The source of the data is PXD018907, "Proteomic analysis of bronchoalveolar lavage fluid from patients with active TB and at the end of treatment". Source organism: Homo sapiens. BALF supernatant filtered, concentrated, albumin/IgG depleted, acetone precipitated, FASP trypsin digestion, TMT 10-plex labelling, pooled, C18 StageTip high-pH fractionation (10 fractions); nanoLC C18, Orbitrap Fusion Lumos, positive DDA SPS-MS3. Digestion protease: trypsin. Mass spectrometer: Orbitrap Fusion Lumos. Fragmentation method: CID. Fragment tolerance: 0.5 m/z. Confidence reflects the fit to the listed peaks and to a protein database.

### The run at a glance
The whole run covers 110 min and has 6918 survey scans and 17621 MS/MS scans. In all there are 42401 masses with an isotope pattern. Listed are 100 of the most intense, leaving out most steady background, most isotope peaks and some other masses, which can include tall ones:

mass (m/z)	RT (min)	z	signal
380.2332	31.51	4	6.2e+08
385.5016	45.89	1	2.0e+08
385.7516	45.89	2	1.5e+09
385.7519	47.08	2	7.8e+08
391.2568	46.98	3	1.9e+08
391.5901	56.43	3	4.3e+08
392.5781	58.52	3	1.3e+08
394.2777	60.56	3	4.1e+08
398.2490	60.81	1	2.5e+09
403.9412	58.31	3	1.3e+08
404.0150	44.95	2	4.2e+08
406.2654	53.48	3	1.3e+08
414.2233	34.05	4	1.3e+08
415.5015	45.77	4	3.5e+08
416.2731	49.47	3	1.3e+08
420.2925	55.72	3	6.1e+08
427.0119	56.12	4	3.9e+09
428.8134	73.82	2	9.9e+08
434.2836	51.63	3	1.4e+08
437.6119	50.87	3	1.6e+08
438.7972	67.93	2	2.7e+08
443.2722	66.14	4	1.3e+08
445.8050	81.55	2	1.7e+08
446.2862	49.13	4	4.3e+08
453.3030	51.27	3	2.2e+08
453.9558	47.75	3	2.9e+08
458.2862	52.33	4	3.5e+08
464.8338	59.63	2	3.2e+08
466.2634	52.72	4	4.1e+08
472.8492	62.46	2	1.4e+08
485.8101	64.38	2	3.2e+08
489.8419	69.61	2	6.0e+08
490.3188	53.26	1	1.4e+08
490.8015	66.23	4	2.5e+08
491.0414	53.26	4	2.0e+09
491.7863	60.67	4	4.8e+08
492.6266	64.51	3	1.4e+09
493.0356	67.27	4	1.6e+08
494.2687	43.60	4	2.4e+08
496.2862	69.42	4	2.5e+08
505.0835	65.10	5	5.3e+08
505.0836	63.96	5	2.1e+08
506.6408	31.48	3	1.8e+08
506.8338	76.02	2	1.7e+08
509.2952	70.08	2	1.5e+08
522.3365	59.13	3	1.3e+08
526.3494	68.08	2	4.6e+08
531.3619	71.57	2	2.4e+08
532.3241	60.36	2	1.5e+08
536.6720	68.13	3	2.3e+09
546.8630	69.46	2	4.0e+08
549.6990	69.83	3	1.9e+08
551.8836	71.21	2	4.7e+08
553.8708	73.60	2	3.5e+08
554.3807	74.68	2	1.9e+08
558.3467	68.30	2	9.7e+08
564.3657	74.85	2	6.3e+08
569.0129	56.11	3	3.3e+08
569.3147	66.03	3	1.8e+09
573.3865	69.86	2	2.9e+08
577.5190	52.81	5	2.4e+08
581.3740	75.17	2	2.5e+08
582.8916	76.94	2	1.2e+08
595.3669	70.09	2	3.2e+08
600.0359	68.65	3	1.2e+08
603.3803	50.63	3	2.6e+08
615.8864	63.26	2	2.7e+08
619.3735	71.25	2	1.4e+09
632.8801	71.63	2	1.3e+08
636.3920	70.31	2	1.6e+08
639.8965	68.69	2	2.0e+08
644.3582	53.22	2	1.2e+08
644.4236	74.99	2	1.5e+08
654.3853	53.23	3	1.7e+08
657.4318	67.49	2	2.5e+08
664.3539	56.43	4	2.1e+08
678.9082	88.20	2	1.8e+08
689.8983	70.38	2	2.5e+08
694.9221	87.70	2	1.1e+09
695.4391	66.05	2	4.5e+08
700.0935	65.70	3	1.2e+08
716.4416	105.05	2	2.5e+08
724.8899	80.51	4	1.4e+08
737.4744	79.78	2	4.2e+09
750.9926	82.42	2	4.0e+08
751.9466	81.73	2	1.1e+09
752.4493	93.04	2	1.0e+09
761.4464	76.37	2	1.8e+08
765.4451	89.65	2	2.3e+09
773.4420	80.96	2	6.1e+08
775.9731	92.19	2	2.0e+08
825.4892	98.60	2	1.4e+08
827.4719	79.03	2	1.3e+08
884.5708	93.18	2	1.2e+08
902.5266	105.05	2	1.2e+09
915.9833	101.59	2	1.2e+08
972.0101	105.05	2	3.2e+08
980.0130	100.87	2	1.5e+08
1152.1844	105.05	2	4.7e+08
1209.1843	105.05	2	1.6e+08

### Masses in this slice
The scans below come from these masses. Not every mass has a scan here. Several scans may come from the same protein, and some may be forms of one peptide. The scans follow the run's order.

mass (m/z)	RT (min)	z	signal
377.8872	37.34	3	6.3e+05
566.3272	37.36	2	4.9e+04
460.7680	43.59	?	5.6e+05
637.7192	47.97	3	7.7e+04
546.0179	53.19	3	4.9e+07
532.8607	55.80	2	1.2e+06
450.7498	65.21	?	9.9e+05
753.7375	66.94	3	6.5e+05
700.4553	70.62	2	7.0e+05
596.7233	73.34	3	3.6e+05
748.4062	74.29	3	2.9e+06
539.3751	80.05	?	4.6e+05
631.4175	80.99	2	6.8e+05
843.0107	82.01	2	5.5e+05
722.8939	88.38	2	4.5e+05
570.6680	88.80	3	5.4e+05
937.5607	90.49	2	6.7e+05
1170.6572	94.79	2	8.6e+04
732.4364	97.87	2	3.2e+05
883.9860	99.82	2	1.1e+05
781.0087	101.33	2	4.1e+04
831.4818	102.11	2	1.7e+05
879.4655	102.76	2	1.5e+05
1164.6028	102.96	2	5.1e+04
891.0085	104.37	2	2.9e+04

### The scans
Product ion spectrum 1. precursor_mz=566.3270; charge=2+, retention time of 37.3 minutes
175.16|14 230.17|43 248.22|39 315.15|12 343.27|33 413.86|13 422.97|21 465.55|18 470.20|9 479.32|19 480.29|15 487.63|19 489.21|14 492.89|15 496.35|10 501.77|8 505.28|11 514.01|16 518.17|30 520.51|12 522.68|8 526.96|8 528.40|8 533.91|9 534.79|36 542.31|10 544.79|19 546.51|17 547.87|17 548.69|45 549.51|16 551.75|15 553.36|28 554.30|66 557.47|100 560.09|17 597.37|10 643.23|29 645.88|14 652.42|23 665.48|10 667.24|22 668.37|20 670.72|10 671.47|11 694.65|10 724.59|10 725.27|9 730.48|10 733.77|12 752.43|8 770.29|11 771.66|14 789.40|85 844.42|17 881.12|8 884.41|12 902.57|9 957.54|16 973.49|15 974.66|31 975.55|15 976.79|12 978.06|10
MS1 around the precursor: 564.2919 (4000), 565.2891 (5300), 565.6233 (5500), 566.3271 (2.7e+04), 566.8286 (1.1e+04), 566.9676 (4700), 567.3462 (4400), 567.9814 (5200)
Match: [TMT6plex]-LHYSNIR, probability 95%
Source protein: Glutathione S-transferase A2 (GSTA2, P09210)
Peak identities: y1 175.16 | y4 489.21 | y5 652.42 | y6 789.40 | b1 343.27 | b2 480.29 | b3 643.23 | b4 730.48 | b5 844.42 | b6 957.54 | prec-H2O++ 557.47

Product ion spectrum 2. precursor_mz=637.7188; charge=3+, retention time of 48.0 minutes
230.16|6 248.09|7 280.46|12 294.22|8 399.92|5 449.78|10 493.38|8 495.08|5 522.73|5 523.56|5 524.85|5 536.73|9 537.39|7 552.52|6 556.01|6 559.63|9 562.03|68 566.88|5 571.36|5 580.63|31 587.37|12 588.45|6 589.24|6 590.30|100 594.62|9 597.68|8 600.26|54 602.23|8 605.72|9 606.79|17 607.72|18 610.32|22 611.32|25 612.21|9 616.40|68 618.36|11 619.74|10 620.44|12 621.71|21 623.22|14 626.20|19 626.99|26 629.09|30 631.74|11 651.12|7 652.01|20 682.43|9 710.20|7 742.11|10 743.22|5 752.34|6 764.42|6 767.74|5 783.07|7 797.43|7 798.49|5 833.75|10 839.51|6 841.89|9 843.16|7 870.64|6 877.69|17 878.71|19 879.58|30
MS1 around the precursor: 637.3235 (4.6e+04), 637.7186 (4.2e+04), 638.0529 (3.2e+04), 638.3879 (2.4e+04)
Match: [TMT6plex]-K[TMT6plex]PLTSSSAAPQRPI, probability 99%
Source protein: Microtubule-associated protein RP/EB family member 1 (MAPRE1, Q15691)
Peak identities: y5 610.32 | y7 752.34 | y8 839.51 | b1 587.37 | b3 797.43 | b4++ 449.78 | b7++ 580.63 | b12++ 841.89 | b12+++ 562.03 | prec-H2O+++ 631.74 | b1 isotope 588.45

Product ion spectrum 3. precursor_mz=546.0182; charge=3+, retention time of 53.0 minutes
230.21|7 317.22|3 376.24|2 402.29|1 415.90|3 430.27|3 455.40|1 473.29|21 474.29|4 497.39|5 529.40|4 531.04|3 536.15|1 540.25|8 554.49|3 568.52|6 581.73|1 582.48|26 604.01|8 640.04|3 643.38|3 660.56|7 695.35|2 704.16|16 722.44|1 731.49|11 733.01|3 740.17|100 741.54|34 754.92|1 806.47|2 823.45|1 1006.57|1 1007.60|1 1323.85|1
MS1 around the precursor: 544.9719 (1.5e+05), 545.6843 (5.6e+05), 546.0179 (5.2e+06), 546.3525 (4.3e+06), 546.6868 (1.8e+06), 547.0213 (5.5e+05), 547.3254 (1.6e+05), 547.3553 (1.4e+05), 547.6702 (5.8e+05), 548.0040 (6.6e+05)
Match: [TMT6plex]-SIVNYK[TMT6plex]PK[TMT6plex], probability 99%
Source protein: Alpha-actinin-1 (ACTN1, P12814)
Peak identities: y1 376.24 | y2 473.29 | y3++ 415.90 | y4++ 497.39 | y5++ 554.49 | y6++ 604.01 | y7++ 660.56 | b1 317.22 | b2 430.27 | b3 529.40 | b4 643.38 | b5 806.47 | b6++ 582.48 | a2 402.29 | prec-H2O+++ 540.25 | y2 isotope 474.29

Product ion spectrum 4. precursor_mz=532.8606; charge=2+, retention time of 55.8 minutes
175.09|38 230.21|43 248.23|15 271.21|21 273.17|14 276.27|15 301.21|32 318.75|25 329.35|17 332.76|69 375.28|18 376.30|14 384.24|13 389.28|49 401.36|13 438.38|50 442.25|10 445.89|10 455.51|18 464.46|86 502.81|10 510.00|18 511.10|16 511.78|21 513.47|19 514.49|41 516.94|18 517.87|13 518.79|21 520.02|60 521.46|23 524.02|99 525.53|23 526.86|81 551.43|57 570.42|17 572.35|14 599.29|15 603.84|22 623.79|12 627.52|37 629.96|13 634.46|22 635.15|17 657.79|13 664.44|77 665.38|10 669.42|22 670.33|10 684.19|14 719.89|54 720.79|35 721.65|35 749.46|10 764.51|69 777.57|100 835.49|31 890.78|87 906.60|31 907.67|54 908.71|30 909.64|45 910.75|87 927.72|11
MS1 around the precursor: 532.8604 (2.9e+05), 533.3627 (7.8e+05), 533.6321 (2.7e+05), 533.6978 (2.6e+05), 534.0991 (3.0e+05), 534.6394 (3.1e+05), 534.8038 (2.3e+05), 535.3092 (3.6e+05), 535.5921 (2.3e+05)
Match: [TMT6plex]-AIHLLLR, probability 80%
Source protein: Zinc finger ZZ-type and EF-hand domain-containing protein 1 (ZZEF1, O43149), if the peptide is right
Peak identities: y1 175.09 | y3 401.36 | y4 514.49 | y6 764.51 | b1 301.21 | b3 551.43 | b4 664.44 | b4++ 332.76 | b5 777.57 | y2-NH3 271.21 | y3-NH3 384.24 | y5-NH3 634.46 | a1 273.17 | prec-H2O++ 524.02 | b4 isotope 665.38

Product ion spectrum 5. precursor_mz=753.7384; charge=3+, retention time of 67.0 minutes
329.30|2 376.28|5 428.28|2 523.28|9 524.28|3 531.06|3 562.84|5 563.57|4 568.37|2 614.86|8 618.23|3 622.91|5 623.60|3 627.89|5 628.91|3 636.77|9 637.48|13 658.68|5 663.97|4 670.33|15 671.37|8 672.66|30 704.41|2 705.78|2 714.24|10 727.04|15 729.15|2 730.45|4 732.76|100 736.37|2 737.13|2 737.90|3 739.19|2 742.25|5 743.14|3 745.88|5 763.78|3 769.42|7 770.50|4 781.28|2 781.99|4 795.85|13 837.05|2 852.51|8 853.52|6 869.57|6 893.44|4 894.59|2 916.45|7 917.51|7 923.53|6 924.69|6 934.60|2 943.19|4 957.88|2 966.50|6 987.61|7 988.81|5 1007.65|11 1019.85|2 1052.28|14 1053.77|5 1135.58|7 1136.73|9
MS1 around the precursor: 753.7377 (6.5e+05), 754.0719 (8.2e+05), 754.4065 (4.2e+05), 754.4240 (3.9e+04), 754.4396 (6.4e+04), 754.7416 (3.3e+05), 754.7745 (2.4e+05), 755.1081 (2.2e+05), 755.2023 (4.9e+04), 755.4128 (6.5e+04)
Match: [TMT6plex]-VVSTNYNQHAM[Oxidation]VFFK[TMT6plex], probability 99%
Source protein: Neutrophil gelatinase-associated lipocalin (LCN2, P80188)
Peak identities: y1 376.28 | y2 523.28 | y3 670.33 | y4 769.42 | y6 987.61 | y7++ 562.84 | b1 329.30 | b2 428.28 | b5 730.45 | b6 893.44 | b7 1007.65 | b8 1135.58 | b8++ 568.37 | b9++ 636.77 | b10++ 672.66 | b11++ 745.88 | b12++ 795.85 | y2 isotope 524.28 | y3 isotope 671.37 | y4 isotope 770.50 | b6 isotope 894.59

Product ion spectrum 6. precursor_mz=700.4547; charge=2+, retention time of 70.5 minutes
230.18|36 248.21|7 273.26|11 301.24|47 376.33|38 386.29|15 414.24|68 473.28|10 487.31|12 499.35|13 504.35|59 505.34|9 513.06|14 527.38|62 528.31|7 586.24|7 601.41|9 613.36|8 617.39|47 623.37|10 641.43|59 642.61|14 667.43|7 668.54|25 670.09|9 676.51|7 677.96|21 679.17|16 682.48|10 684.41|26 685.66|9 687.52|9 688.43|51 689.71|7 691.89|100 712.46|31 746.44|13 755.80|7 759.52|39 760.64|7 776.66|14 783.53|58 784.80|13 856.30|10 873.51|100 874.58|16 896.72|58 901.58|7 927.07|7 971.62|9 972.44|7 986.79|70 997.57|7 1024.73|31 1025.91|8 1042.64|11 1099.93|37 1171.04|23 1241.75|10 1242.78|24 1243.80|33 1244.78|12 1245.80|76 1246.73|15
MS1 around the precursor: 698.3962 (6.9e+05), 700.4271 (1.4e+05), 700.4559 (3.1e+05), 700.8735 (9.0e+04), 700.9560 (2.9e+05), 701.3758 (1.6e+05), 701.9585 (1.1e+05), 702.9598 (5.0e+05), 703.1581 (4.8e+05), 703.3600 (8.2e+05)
Match: [TMT6plex]-ALINAAIQK[TMT6plex], probability 99%
Source protein: Ras GTPase-activating-like protein IQGAP1 (IQGAP1, P46940)
Peak identities: y1 376.33 | y2 504.35 | y3 617.39 | y4 688.43 | y5 759.52 | y6 873.51 | y7 986.79 | b1 301.24 | b2 414.24 | b3 527.38 | b4 641.43 | b5 712.46 | b6 783.53 | b7 896.72 | b8 1024.73 | y2-NH3 487.31 | b4-H2O 623.37 | a1 273.26 | a2 386.29 | a3 499.35 | a4 613.36 | y2 isotope 505.34 | b3 isotope 528.31 | b4 isotope 642.61 | y5 isotope 760.64 | y6 isotope 874.58 | b8 isotope 1025.91

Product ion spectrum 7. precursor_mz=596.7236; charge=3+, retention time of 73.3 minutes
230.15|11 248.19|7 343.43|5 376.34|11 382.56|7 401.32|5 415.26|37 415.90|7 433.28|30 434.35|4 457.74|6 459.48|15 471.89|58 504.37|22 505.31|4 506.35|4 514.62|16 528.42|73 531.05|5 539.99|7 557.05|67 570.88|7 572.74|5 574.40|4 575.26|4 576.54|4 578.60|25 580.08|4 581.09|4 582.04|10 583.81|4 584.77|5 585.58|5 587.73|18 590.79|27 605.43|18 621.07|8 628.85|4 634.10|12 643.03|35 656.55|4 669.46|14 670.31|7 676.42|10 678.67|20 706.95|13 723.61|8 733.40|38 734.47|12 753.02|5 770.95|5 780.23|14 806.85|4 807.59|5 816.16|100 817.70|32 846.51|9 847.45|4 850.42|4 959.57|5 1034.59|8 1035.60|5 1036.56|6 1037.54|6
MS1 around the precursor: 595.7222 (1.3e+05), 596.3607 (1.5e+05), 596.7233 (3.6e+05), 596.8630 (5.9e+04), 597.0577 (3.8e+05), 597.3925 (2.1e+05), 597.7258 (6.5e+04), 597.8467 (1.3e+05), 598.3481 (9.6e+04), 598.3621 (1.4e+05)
Match: [TMT6plex]-LK[TMT6plex]ELIGATAGK[TMT6plex], probability 99%
Source protein: Argininosuccinate lyase (ASL, P04424)
Peak identities: y1 376.34 | y2 433.28 | y3 504.37 | y4 605.43 | y5 676.42 | y6 733.40 | y7 846.51 | y8 959.57 | y10++ 723.61 | b4++ 471.89 | b5++ 528.42 | b6++ 557.05 | b8++ 643.03 | b9++ 678.67 | b10++ 706.95 | b8-H2O++ 634.10 | b9-H2O++ 669.46 | y2-H2O or b3++ 415.26 | prec-H2O+++ 590.79 | y2 isotope 434.35 | y3 isotope 505.31 | y6 isotope 734.47 | y7 isotope 847.45

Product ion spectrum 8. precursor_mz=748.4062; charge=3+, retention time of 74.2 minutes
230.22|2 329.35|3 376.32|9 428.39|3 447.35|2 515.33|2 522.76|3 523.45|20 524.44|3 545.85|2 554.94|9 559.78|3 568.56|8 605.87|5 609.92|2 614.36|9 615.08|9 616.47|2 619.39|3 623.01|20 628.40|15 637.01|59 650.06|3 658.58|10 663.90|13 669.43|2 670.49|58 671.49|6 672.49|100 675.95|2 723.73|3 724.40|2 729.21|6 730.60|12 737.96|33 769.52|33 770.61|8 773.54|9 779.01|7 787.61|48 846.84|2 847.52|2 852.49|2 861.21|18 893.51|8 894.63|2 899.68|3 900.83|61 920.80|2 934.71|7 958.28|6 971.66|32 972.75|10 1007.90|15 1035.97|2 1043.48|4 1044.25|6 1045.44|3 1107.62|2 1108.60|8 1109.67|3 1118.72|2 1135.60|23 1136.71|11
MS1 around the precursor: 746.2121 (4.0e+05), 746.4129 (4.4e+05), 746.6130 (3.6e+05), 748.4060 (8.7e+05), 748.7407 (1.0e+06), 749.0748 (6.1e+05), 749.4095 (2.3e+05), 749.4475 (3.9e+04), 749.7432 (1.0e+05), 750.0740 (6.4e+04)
Relative to scan 5, this peptide measures about 16.00 Da lighter. Shared peaks include that scan's b8, b8++, b9++, b10++, y1, y2, y3 and y4. Moved by the same mass, divided by the ion's charge: scan 5's b11++ to 737.96, b12++ to 787.61, y6 to 971.66, y7++ to 554.94.
Match: [TMT6plex]-VVSTNYNQHAMVFFK[TMT6plex], probability 99%
Source protein: Neutrophil gelatinase-associated lipocalin (LCN2, P80188)
Peak identities: y1 376.32 | y2 523.45 | y3 670.49 | y4 769.52 | y5 900.83 | y6 971.66 | y7 1108.60 | y7++ 554.94 | y9++ 675.95 | y14++ 958.28 | b1 329.35 | b2 428.39 | b3 515.33 | b4 616.47 | b5 730.60 | b6 893.51 | b8 1135.60 | b8++ 568.56 | b9++ 637.01 | b10++ 672.49 | b11++ 737.96 | b12++ 787.61 | b13++ 861.21 | b14++ 934.71 | y2 isotope 524.44 | y3 isotope 671.49 | y4 isotope 770.61 | b6 isotope 894.63 | y6 isotope 972.75 | y7 isotope 1109.67 | b8 isotope 1136.71

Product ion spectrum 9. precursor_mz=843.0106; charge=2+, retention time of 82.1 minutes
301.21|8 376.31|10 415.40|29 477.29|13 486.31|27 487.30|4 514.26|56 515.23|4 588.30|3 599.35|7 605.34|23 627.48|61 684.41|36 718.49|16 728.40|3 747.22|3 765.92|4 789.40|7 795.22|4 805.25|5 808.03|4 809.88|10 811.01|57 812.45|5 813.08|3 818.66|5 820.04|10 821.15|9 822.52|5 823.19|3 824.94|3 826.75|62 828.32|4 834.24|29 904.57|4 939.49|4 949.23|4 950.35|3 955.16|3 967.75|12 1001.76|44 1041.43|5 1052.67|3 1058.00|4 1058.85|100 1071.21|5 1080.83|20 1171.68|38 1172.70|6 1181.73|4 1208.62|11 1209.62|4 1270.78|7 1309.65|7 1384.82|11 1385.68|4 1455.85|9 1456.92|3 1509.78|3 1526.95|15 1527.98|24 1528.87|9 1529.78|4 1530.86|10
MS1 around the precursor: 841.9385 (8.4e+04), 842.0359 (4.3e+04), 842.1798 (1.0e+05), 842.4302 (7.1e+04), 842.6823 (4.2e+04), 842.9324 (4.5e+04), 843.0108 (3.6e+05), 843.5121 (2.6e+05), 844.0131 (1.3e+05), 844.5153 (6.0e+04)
Match: [TMT6plex]-ANVIGPWIQTK[TMT6plex], probability 99%
Source protein: Alpha-actinin-1 (ACTN1, P12814)
Peak identities: y1 376.31 | y2 477.29 | y3 605.34 | y4 718.49 | y5 904.57 | y6 1001.76 | y7 1058.85 | y8 1171.68 | y9 1270.78 | y10 1384.82 | b1 301.21 | b2 415.40 | b3 514.26 | b4 627.48 | b5 684.41 | b7 967.75 | b8 1080.83 | b9 1208.62 | b10 1309.65 | y3-NH3 588.30 | a3 486.31 | a4 599.35 | a7 939.49 | a8 1052.67 | prec-H2O++ 834.24 | b3 isotope 515.23 | y8 isotope 1172.70 | b9 isotope 1209.62 | y10 isotope 1385.68

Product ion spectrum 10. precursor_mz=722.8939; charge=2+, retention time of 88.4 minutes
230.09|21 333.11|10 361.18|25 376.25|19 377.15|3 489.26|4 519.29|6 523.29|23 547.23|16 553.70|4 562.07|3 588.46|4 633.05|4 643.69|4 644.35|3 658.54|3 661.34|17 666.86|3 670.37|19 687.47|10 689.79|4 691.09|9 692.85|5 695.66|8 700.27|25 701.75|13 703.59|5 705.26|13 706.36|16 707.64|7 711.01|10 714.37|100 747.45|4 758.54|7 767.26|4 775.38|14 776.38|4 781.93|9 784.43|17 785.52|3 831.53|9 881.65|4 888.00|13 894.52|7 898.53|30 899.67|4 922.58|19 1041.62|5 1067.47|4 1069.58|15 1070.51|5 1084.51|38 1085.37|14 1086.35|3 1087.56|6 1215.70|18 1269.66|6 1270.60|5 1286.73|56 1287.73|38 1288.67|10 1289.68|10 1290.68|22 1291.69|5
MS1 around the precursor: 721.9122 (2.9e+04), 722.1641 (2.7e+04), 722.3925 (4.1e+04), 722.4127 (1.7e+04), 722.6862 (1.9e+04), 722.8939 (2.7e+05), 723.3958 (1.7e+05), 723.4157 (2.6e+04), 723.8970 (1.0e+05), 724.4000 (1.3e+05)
Match: [TMT6plex]-MWNNFFK[TMT6plex], probability 99%
Source protein: Glucosamine-6-phosphate deaminase 1 (GNPDA1, P46926) (or a close relative)
Peak identities: y1 376.25 | y2 523.29 | y3 670.37 | y4 784.43 | y5 898.53 | y6 1084.51 | b1 361.18 | b2 547.23 | b3 661.34 | b4 775.38 | b6 1069.58 | y6-NH3 1067.47 | b3-NH3 644.35 | a1 333.11 | a2 519.29 | a4 747.45 | a5 894.52 | y1 isotope 377.15 | b4 isotope 776.38 | y4 isotope 785.52 | y5 isotope 899.67 | b6 isotope 1070.51 | y6 isotope 1085.37

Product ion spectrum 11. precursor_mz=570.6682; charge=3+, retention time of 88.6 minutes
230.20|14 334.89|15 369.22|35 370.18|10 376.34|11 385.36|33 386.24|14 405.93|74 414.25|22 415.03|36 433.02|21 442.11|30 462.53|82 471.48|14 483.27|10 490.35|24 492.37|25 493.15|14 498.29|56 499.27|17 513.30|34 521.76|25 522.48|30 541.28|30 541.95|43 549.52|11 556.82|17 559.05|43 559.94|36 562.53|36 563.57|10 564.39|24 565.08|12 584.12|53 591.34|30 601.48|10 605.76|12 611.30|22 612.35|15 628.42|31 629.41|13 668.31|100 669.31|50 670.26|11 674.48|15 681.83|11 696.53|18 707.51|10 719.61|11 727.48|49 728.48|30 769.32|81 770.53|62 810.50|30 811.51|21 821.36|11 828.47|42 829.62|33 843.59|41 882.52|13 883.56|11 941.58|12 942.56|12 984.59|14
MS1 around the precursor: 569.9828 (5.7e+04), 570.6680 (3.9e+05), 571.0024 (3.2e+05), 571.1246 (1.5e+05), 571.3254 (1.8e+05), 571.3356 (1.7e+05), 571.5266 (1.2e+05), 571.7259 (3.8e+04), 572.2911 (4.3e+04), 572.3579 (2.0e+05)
Match: [TMT6plex]-VLWVTLTGIEGHR, probability 99%
Source protein: Hexokinase-3 (HK3, P52790)
Peak identities: y3 369.22 | y4 498.29 | y5 611.30 | y6 668.31 | y6++ 334.89 | y7 769.32 | y7++ 385.36 | y8 882.52 | y8++ 442.11 | y9++ 492.37 | y10++ 541.95 | b3 628.42 | b4 727.48 | b5 828.47 | b6 941.58 | b6++ 471.48 | b7++ 521.76 | y7-H2O++ 376.34 | b5-H2O 810.50 | b6-H2O++ 462.53 | a2 414.25 | y3 isotope 370.18 | y4 isotope 499.27 | b3 isotope 629.41 | y6 isotope 669.31

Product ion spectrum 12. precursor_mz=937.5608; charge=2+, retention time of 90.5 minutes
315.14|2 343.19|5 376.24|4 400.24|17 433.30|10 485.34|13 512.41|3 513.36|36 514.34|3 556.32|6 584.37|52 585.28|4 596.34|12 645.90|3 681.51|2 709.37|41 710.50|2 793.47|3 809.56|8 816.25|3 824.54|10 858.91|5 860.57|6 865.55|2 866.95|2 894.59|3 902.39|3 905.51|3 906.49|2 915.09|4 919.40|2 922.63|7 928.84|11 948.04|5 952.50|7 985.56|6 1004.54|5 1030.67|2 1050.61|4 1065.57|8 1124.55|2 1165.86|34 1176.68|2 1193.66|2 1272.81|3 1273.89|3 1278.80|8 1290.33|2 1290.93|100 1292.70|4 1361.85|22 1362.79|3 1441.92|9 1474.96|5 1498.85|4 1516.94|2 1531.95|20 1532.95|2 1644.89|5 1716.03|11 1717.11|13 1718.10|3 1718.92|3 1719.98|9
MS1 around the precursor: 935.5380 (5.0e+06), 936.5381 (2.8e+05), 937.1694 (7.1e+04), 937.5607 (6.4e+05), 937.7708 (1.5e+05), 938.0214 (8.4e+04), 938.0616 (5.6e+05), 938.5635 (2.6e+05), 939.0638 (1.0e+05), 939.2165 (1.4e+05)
Match: [TMT6plex]-LGLAPQIQDLYGK[TMT6plex], probability 99%
Source protein: Ras GTPase-activating-like protein IQGAP1 (IQGAP1, P46940)
Peak identities: y1 376.24 | y2 433.30 | y3 596.34 | y4 709.37 | y5 824.54 | y6 952.50 | y7 1065.57 | y8 1193.66 | y9 1290.93 | y9++ 645.90 | y10 1361.85 | y11 1474.96 | y12 1531.95 | b1 343.19 | b2 400.24 | b3 513.36 | b4 584.37 | b5 681.51 | b6 809.56 | b7 922.63 | b8 1050.61 | b9 1165.86 | b10 1278.80 | b11 1441.92 | b12 1498.85 | y8-NH3 1176.68 | y9-H2O 1272.81 | b7-NH3 905.51 | a1 315.14 | a3 485.34 | a4 556.32 | a7 894.59 | prec-H2O++ 928.84 | b3 isotope 514.34 | b4 isotope 585.28 | y4 isotope 710.50 | b7-NH3 isotope 906.49 | y10 isotope 1362.79 | y12 isotope 1532.95

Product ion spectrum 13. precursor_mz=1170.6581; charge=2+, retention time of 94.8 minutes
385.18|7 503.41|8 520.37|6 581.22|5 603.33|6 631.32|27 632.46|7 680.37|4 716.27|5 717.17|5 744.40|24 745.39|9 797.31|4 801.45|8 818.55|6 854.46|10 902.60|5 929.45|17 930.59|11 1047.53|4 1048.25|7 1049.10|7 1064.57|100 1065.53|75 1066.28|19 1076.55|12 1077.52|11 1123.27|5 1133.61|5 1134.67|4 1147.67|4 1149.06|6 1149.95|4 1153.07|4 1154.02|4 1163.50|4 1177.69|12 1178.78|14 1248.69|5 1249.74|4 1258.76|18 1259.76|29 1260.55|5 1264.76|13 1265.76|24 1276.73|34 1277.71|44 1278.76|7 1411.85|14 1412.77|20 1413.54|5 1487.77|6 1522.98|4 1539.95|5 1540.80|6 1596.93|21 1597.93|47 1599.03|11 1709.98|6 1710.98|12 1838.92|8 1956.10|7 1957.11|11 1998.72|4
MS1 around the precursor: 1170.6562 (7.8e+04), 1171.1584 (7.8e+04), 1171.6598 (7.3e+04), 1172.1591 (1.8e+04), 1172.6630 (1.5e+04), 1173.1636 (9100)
Match: [TMT6plex]-LC[Carbamidomethyl]QIGQFTVPLGGQQVPLR, probability 99%
Source protein: Interferon-induced 35 kDa protein (IFI35, P80217)
Peak identities: y3 385.18 | y7 797.31 | y8 854.46 | y10 1064.57 | y12 1264.76 | y13 1411.85 | y14 1539.95 | y15 1596.93 | y16 1709.98 | b2 503.41 | b3 631.32 | b4 744.40 | b5 801.45 | b6 929.45 | b7 1076.55 | b8 1177.69 | b9 1276.73 | b16 1956.10 | y10-NH3 1047.53 | b9-H2O 1258.76 | b9-NH3 1259.76 | b14-H2O 1710.98 | b15-H2O 1838.92 | a3 603.33 | a4 716.27 | a9 1248.69 | b3 isotope 632.46 | b4 isotope 745.39 | b6 isotope 930.59 | y10 isotope 1065.53

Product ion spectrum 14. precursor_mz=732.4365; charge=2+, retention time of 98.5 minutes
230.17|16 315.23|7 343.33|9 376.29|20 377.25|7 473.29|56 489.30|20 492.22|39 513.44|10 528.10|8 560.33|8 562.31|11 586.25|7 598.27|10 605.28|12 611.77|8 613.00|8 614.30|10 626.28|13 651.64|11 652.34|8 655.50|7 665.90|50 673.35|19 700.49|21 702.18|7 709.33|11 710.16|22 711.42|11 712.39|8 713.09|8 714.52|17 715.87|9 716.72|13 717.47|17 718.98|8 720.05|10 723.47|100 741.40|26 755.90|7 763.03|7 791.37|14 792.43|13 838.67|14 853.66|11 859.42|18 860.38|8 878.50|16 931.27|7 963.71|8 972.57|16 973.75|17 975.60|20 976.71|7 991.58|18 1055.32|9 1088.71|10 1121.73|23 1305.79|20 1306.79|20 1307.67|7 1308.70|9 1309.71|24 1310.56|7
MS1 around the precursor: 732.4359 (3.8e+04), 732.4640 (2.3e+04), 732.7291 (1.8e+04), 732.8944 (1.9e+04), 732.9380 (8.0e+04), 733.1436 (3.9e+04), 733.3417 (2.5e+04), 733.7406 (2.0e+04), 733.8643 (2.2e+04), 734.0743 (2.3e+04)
Match: [TMT6plex]-FDLWSLPK[TMT6plex], probability 99%
Source protein: Ubiquitin carboxyl-terminal hydrolase 4 (USP4, Q13107)
Peak identities: y1 376.29 | y2 473.29 | y3 586.25 | y4 673.35 | y5 859.42 | y6 972.57 | b2 492.22 | b3 605.28 | b4 791.37 | b5 878.50 | b6 991.58 | b7 1088.71 | y4-H2O 655.50 | prec-H2O++ 723.47

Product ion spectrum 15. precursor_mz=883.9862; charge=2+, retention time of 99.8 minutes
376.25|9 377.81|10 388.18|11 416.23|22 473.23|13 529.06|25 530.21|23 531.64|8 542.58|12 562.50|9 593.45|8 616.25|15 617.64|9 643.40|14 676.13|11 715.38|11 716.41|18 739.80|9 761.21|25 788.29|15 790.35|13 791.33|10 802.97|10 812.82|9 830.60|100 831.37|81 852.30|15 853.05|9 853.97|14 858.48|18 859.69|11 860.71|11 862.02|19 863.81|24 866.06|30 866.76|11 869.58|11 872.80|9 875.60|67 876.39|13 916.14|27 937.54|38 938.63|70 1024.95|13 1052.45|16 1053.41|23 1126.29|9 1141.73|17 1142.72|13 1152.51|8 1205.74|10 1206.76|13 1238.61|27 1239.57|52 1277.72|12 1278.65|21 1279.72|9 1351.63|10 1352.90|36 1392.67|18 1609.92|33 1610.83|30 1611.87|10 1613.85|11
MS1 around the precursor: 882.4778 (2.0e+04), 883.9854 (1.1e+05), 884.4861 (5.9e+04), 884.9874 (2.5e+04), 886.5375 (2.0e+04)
Match: [TMT6plex]-WLSVDFNNWK[TMT6plex], probability 99%
Source protein: Prostaglandin E synthase 3 (PTGES3, Q15185)
Peak identities: y1 376.25 | y2 562.50 | y4 790.35 | y5 937.54 | y6 1052.45 | y8 1238.61 | y9 1351.63 | b1 416.23 | b3 616.25 | b4 715.38 | b5 830.60 | b8 1205.74 | a1 388.18 | y3 or y9++ 676.13

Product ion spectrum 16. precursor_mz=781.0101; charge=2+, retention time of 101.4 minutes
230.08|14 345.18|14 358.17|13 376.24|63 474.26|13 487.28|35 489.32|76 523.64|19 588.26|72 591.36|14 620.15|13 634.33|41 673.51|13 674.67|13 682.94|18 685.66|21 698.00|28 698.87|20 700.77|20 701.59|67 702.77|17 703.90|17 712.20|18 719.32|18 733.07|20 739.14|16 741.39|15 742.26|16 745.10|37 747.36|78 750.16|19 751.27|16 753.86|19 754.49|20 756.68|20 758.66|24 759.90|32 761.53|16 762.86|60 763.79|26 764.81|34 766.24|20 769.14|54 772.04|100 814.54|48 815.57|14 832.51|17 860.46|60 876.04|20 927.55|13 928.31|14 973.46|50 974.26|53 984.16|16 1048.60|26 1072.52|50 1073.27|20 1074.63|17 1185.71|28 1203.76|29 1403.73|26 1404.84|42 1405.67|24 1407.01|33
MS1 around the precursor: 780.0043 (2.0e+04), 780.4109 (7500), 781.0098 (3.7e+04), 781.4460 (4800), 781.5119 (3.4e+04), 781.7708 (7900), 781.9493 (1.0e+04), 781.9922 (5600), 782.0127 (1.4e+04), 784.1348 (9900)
Match: [TMT6plex]-QEFLILVIK[TMT6plex], probability 99%
Source protein: Protein S100-A8 (S100A8, P05109)
Peak identities: y1 376.24 | y2 489.32 | y3 588.26 | y4 701.59 | y5 814.54 | y6 927.55 | y7 1074.63 | y8 1203.76 | b1 358.17 | b2 487.28 | b3 634.33 | b4 747.36 | b5 860.46 | b6 973.46 | b7 1072.52 | b8 1185.71 | a5 832.51 | prec-H2O++ 772.04 | y4 isotope 702.77 | y5 isotope 815.57

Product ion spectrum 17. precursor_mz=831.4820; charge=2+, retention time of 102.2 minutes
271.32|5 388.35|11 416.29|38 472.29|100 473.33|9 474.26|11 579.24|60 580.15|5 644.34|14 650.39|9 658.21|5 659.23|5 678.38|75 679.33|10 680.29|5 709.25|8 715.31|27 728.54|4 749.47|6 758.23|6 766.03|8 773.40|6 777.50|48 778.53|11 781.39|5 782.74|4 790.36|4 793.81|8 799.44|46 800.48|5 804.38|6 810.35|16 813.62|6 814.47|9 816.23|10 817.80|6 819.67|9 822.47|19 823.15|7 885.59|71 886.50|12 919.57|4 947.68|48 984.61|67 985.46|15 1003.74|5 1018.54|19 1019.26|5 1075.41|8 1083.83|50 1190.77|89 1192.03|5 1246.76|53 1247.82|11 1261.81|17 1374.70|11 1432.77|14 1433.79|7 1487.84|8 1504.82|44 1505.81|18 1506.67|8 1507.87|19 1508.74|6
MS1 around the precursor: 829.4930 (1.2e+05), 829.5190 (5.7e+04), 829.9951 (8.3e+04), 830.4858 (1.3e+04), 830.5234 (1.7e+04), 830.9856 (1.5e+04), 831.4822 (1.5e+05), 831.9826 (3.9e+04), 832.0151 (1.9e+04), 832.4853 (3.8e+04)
Match: [TMT6plex]-WYVVGLAGN[Deamidated]AILR, probability 99%
Source protein: Neutrophil gelatinase-associated lipocalin (LCN2, P80188)
Peak identities: y4 472.29 | y6 644.34 | y7 715.31 | y9 885.59 | y10 984.61 | y11 1083.83 | y12 1246.76 | b1 416.29 | b2 579.24 | b3 678.38 | b4 777.50 | b6 947.68 | b7 1018.54 | b9 1190.77 | b10 1261.81 | b11 1374.70 | b12 1487.84 | y2-NH3 271.32 | a1 388.35 | a3 650.39 | a4 749.47 | a6 919.57 | prec-H2O++ 822.47 | y4 isotope 473.33 | b2 isotope 580.15 | b3 isotope 679.33 | b4 isotope 778.53 | y9 isotope 886.50 | y10 isotope 985.46 | y12 isotope 1247.82

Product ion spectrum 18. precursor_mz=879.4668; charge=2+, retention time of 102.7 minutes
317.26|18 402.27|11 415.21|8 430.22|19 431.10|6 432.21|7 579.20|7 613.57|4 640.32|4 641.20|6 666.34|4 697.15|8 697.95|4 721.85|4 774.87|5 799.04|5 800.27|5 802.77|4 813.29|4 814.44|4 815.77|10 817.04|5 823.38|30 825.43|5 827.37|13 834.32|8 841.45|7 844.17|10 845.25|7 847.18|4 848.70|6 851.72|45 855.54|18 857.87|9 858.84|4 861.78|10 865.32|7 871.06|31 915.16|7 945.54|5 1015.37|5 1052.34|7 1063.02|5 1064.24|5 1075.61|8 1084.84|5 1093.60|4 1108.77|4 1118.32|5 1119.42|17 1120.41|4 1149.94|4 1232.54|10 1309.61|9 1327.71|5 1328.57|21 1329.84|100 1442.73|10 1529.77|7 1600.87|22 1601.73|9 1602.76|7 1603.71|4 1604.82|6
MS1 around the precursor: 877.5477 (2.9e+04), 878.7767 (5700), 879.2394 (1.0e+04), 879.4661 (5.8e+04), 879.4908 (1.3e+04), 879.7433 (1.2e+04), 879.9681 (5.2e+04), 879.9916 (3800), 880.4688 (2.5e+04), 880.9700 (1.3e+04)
Match: [TMT6plex]-SLPLGFTFSFPC[Carbamidomethyl]R, probability 99%
Source protein: Hexokinase-3 (HK3, P52790) (or a close relative)
Peak identities: y3 432.21 | y4 579.20 | y5 666.34 | y6 813.29 | y9 1118.32 | y11 1328.57 | b1 317.26 | b2 430.22 | b4 640.32 | b6 844.17 | b7 945.54 | y3-NH3 415.21 | a2 402.27 | b2 isotope 431.10 | b6 isotope 845.25

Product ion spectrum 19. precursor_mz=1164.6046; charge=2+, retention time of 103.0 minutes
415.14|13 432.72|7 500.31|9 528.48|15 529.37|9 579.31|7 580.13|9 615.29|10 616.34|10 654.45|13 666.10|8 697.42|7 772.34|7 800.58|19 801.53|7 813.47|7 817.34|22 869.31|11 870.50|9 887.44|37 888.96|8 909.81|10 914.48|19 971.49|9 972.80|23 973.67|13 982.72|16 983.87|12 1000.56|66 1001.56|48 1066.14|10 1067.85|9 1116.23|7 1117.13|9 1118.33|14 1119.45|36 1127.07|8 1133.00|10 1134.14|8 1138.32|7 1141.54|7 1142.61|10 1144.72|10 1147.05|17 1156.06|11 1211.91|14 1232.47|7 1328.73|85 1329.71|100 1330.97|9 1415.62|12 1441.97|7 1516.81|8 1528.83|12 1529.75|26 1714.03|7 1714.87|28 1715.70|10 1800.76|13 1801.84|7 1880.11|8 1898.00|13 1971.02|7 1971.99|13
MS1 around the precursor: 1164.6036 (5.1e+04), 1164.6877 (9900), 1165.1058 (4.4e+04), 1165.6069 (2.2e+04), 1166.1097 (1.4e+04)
Compared with scan 18, the neutral mass is about 570.28 Da heavier. The peaks in common include scan 18's y4, y5, y6, y9 and y11. Moved by the same mass: that scan's b1 to 887.44 (b7 here), b2 to 1000.56 (b8 here).
Match: [TMT6plex]-QGLSGQSLPLGFTFSFPC[Carbamidomethyl]R, probability 99%
Source protein: Hexokinase-3 (HK3, P52790)
Peak identities: y4 579.31 | y5 666.10 | y6 813.47 | y7 914.48 | y9 1118.33 | y10++ 616.34 | y11 1328.73 | y12 1441.97 | y13 1528.83 | y15 1714.03 | y16 1800.76 | y18 1971.02 | b3 528.48 | b4 615.29 | b6 800.58 | b7 887.44 | b8 1000.56 | b5-H2O 654.45 | b7-H2O 869.31 | b8-H2O 982.72 | b16-NH3 1880.11 | a3 500.31 | a6 772.34 | b2 or y3-NH3 415.14 | b6 isotope 801.53 | b8-H2O isotope 983.87 | b8 isotope 1001.56 | y16 isotope 1801.84

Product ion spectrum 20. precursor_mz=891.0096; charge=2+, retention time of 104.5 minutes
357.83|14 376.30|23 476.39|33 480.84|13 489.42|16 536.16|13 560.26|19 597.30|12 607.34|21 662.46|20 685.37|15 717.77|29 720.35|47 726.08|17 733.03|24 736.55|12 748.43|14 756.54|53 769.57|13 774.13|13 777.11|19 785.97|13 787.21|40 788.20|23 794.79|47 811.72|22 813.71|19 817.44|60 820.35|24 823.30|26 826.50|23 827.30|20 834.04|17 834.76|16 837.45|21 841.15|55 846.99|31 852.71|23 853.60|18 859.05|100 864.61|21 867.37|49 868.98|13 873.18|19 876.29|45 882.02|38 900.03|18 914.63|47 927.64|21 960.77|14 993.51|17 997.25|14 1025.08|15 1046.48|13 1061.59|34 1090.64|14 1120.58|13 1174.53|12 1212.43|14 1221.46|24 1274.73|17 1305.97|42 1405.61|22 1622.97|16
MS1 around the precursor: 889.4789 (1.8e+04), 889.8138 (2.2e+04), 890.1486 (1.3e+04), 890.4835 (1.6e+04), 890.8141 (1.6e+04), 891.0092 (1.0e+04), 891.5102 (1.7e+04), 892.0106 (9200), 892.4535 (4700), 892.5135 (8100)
Match: [TMT6plex]-MDMLFPGSIALK[TMT6plex], probability 99%
Source protein: Microtubule-associated protein RP/EB family member 1 (MAPRE1, Q15691)
Peak identities: y1 376.30 | y2 489.42 | y3 560.26 | y6 817.44 | y7 914.63 | y8 1061.59 | y9 1174.53 | y10 1305.97 | b2 476.39 | b3 607.34 | b4 720.35 | b5 867.37 | b9 1221.46 | b11 1405.61 | b8-H2O 1090.64 | b10-H2O 1274.73 | prec-H2O++ 882.02

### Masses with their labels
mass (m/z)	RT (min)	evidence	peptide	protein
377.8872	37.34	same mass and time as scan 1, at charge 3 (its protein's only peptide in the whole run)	[TMT6plex]-LHYSNIR	GSTA2 (rests on one peptide)
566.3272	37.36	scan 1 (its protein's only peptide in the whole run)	[TMT6plex]-LHYSNIR	GSTA2 (rests on one peptide)
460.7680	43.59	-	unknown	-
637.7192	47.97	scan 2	[TMT6plex]-K[TMT6plex]PLTSSSAAPQRPI	MAPRE1
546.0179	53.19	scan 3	[TMT6plex]-SIVNYK[TMT6plex]PK[TMT6plex]	ACTN1
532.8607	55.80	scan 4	[TMT6plex]-AIHLLLR (uncertain)	ZZEF1, if the peptide is right
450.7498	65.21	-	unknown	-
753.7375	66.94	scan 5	[TMT6plex]-VVSTNYNQHAM[Oxidation]VFFK[TMT6plex]	LCN2
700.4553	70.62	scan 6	[TMT6plex]-ALINAAIQK[TMT6plex]	IQGAP1
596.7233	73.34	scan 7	[TMT6plex]-LK[TMT6plex]ELIGATAGK[TMT6plex]	ASL
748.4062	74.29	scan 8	[TMT6plex]-VVSTNYNQHAMVFFK[TMT6plex]	LCN2
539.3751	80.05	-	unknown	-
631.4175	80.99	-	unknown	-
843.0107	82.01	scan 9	[TMT6plex]-ANVIGPWIQTK[TMT6plex]	ACTN1
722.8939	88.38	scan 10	[TMT6plex]-MWNNFFK[TMT6plex]	GNPDA1 (or a close relative)
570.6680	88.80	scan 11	[TMT6plex]-VLWVTLTGIEGHR	HK3
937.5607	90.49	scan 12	[TMT6plex]-LGLAPQIQDLYGK[TMT6plex]	IQGAP1
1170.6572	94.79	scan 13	[TMT6plex]-LC[Carbamidomethyl]QIGQFTVPLGGQQVPLR	IFI35
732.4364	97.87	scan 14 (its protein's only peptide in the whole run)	[TMT6plex]-FDLWSLPK[TMT6plex]	USP4 (rests on one peptide)
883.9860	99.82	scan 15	[TMT6plex]-WLSVDFNNWK[TMT6plex]	PTGES3
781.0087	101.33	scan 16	[TMT6plex]-QEFLILVIK[TMT6plex]	S100A8
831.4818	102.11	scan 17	[TMT6plex]-WYVVGLAGN[Deamidated]AILR	LCN2
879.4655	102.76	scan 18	[TMT6plex]-SLPLGFTFSFPC[Carbamidomethyl]R	HK3 (or a close relative)
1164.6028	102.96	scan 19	[TMT6plex]-QGLSGQSLPLGFTFSFPC[Carbamidomethyl]R	HK3
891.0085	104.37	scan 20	[TMT6plex]-MDMLFPGSIALK[TMT6plex]	MAPRE1

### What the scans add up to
- Scans 2 and 20: 2 peptides of Microtubule-associated protein RP/EB family member 1 (MAPRE1, Q15691). These scans cover residues 48-59 and 151-164 of its 268 residues.
- Scans 3 and 9: 2 peptides of Alpha-actinin-1 (ACTN1, P12814). These scans cover residues 639-649 and 677-684 of its 892 residues.
- Scans 5, 8 and 17: 2 peptides of Neutrophil gelatinase-associated lipocalin (LCN2, P80188). These scans cover residues 51-63 and 130-144 of its 198 residues.
- Scans 6 and 12: 2 peptides of Ras GTPase-activating-like protein IQGAP1 (IQGAP1, P46940). These scans cover residues 162-174 and 393-401 of its 1657 residues.
- Scans 11, 18 and 19: 3 peptides of Hexokinase-3 (HK3, P52790). These scans cover residues 105-117 and 595-613 of its 923 residues. 1 of the peptides could also come from a close relative.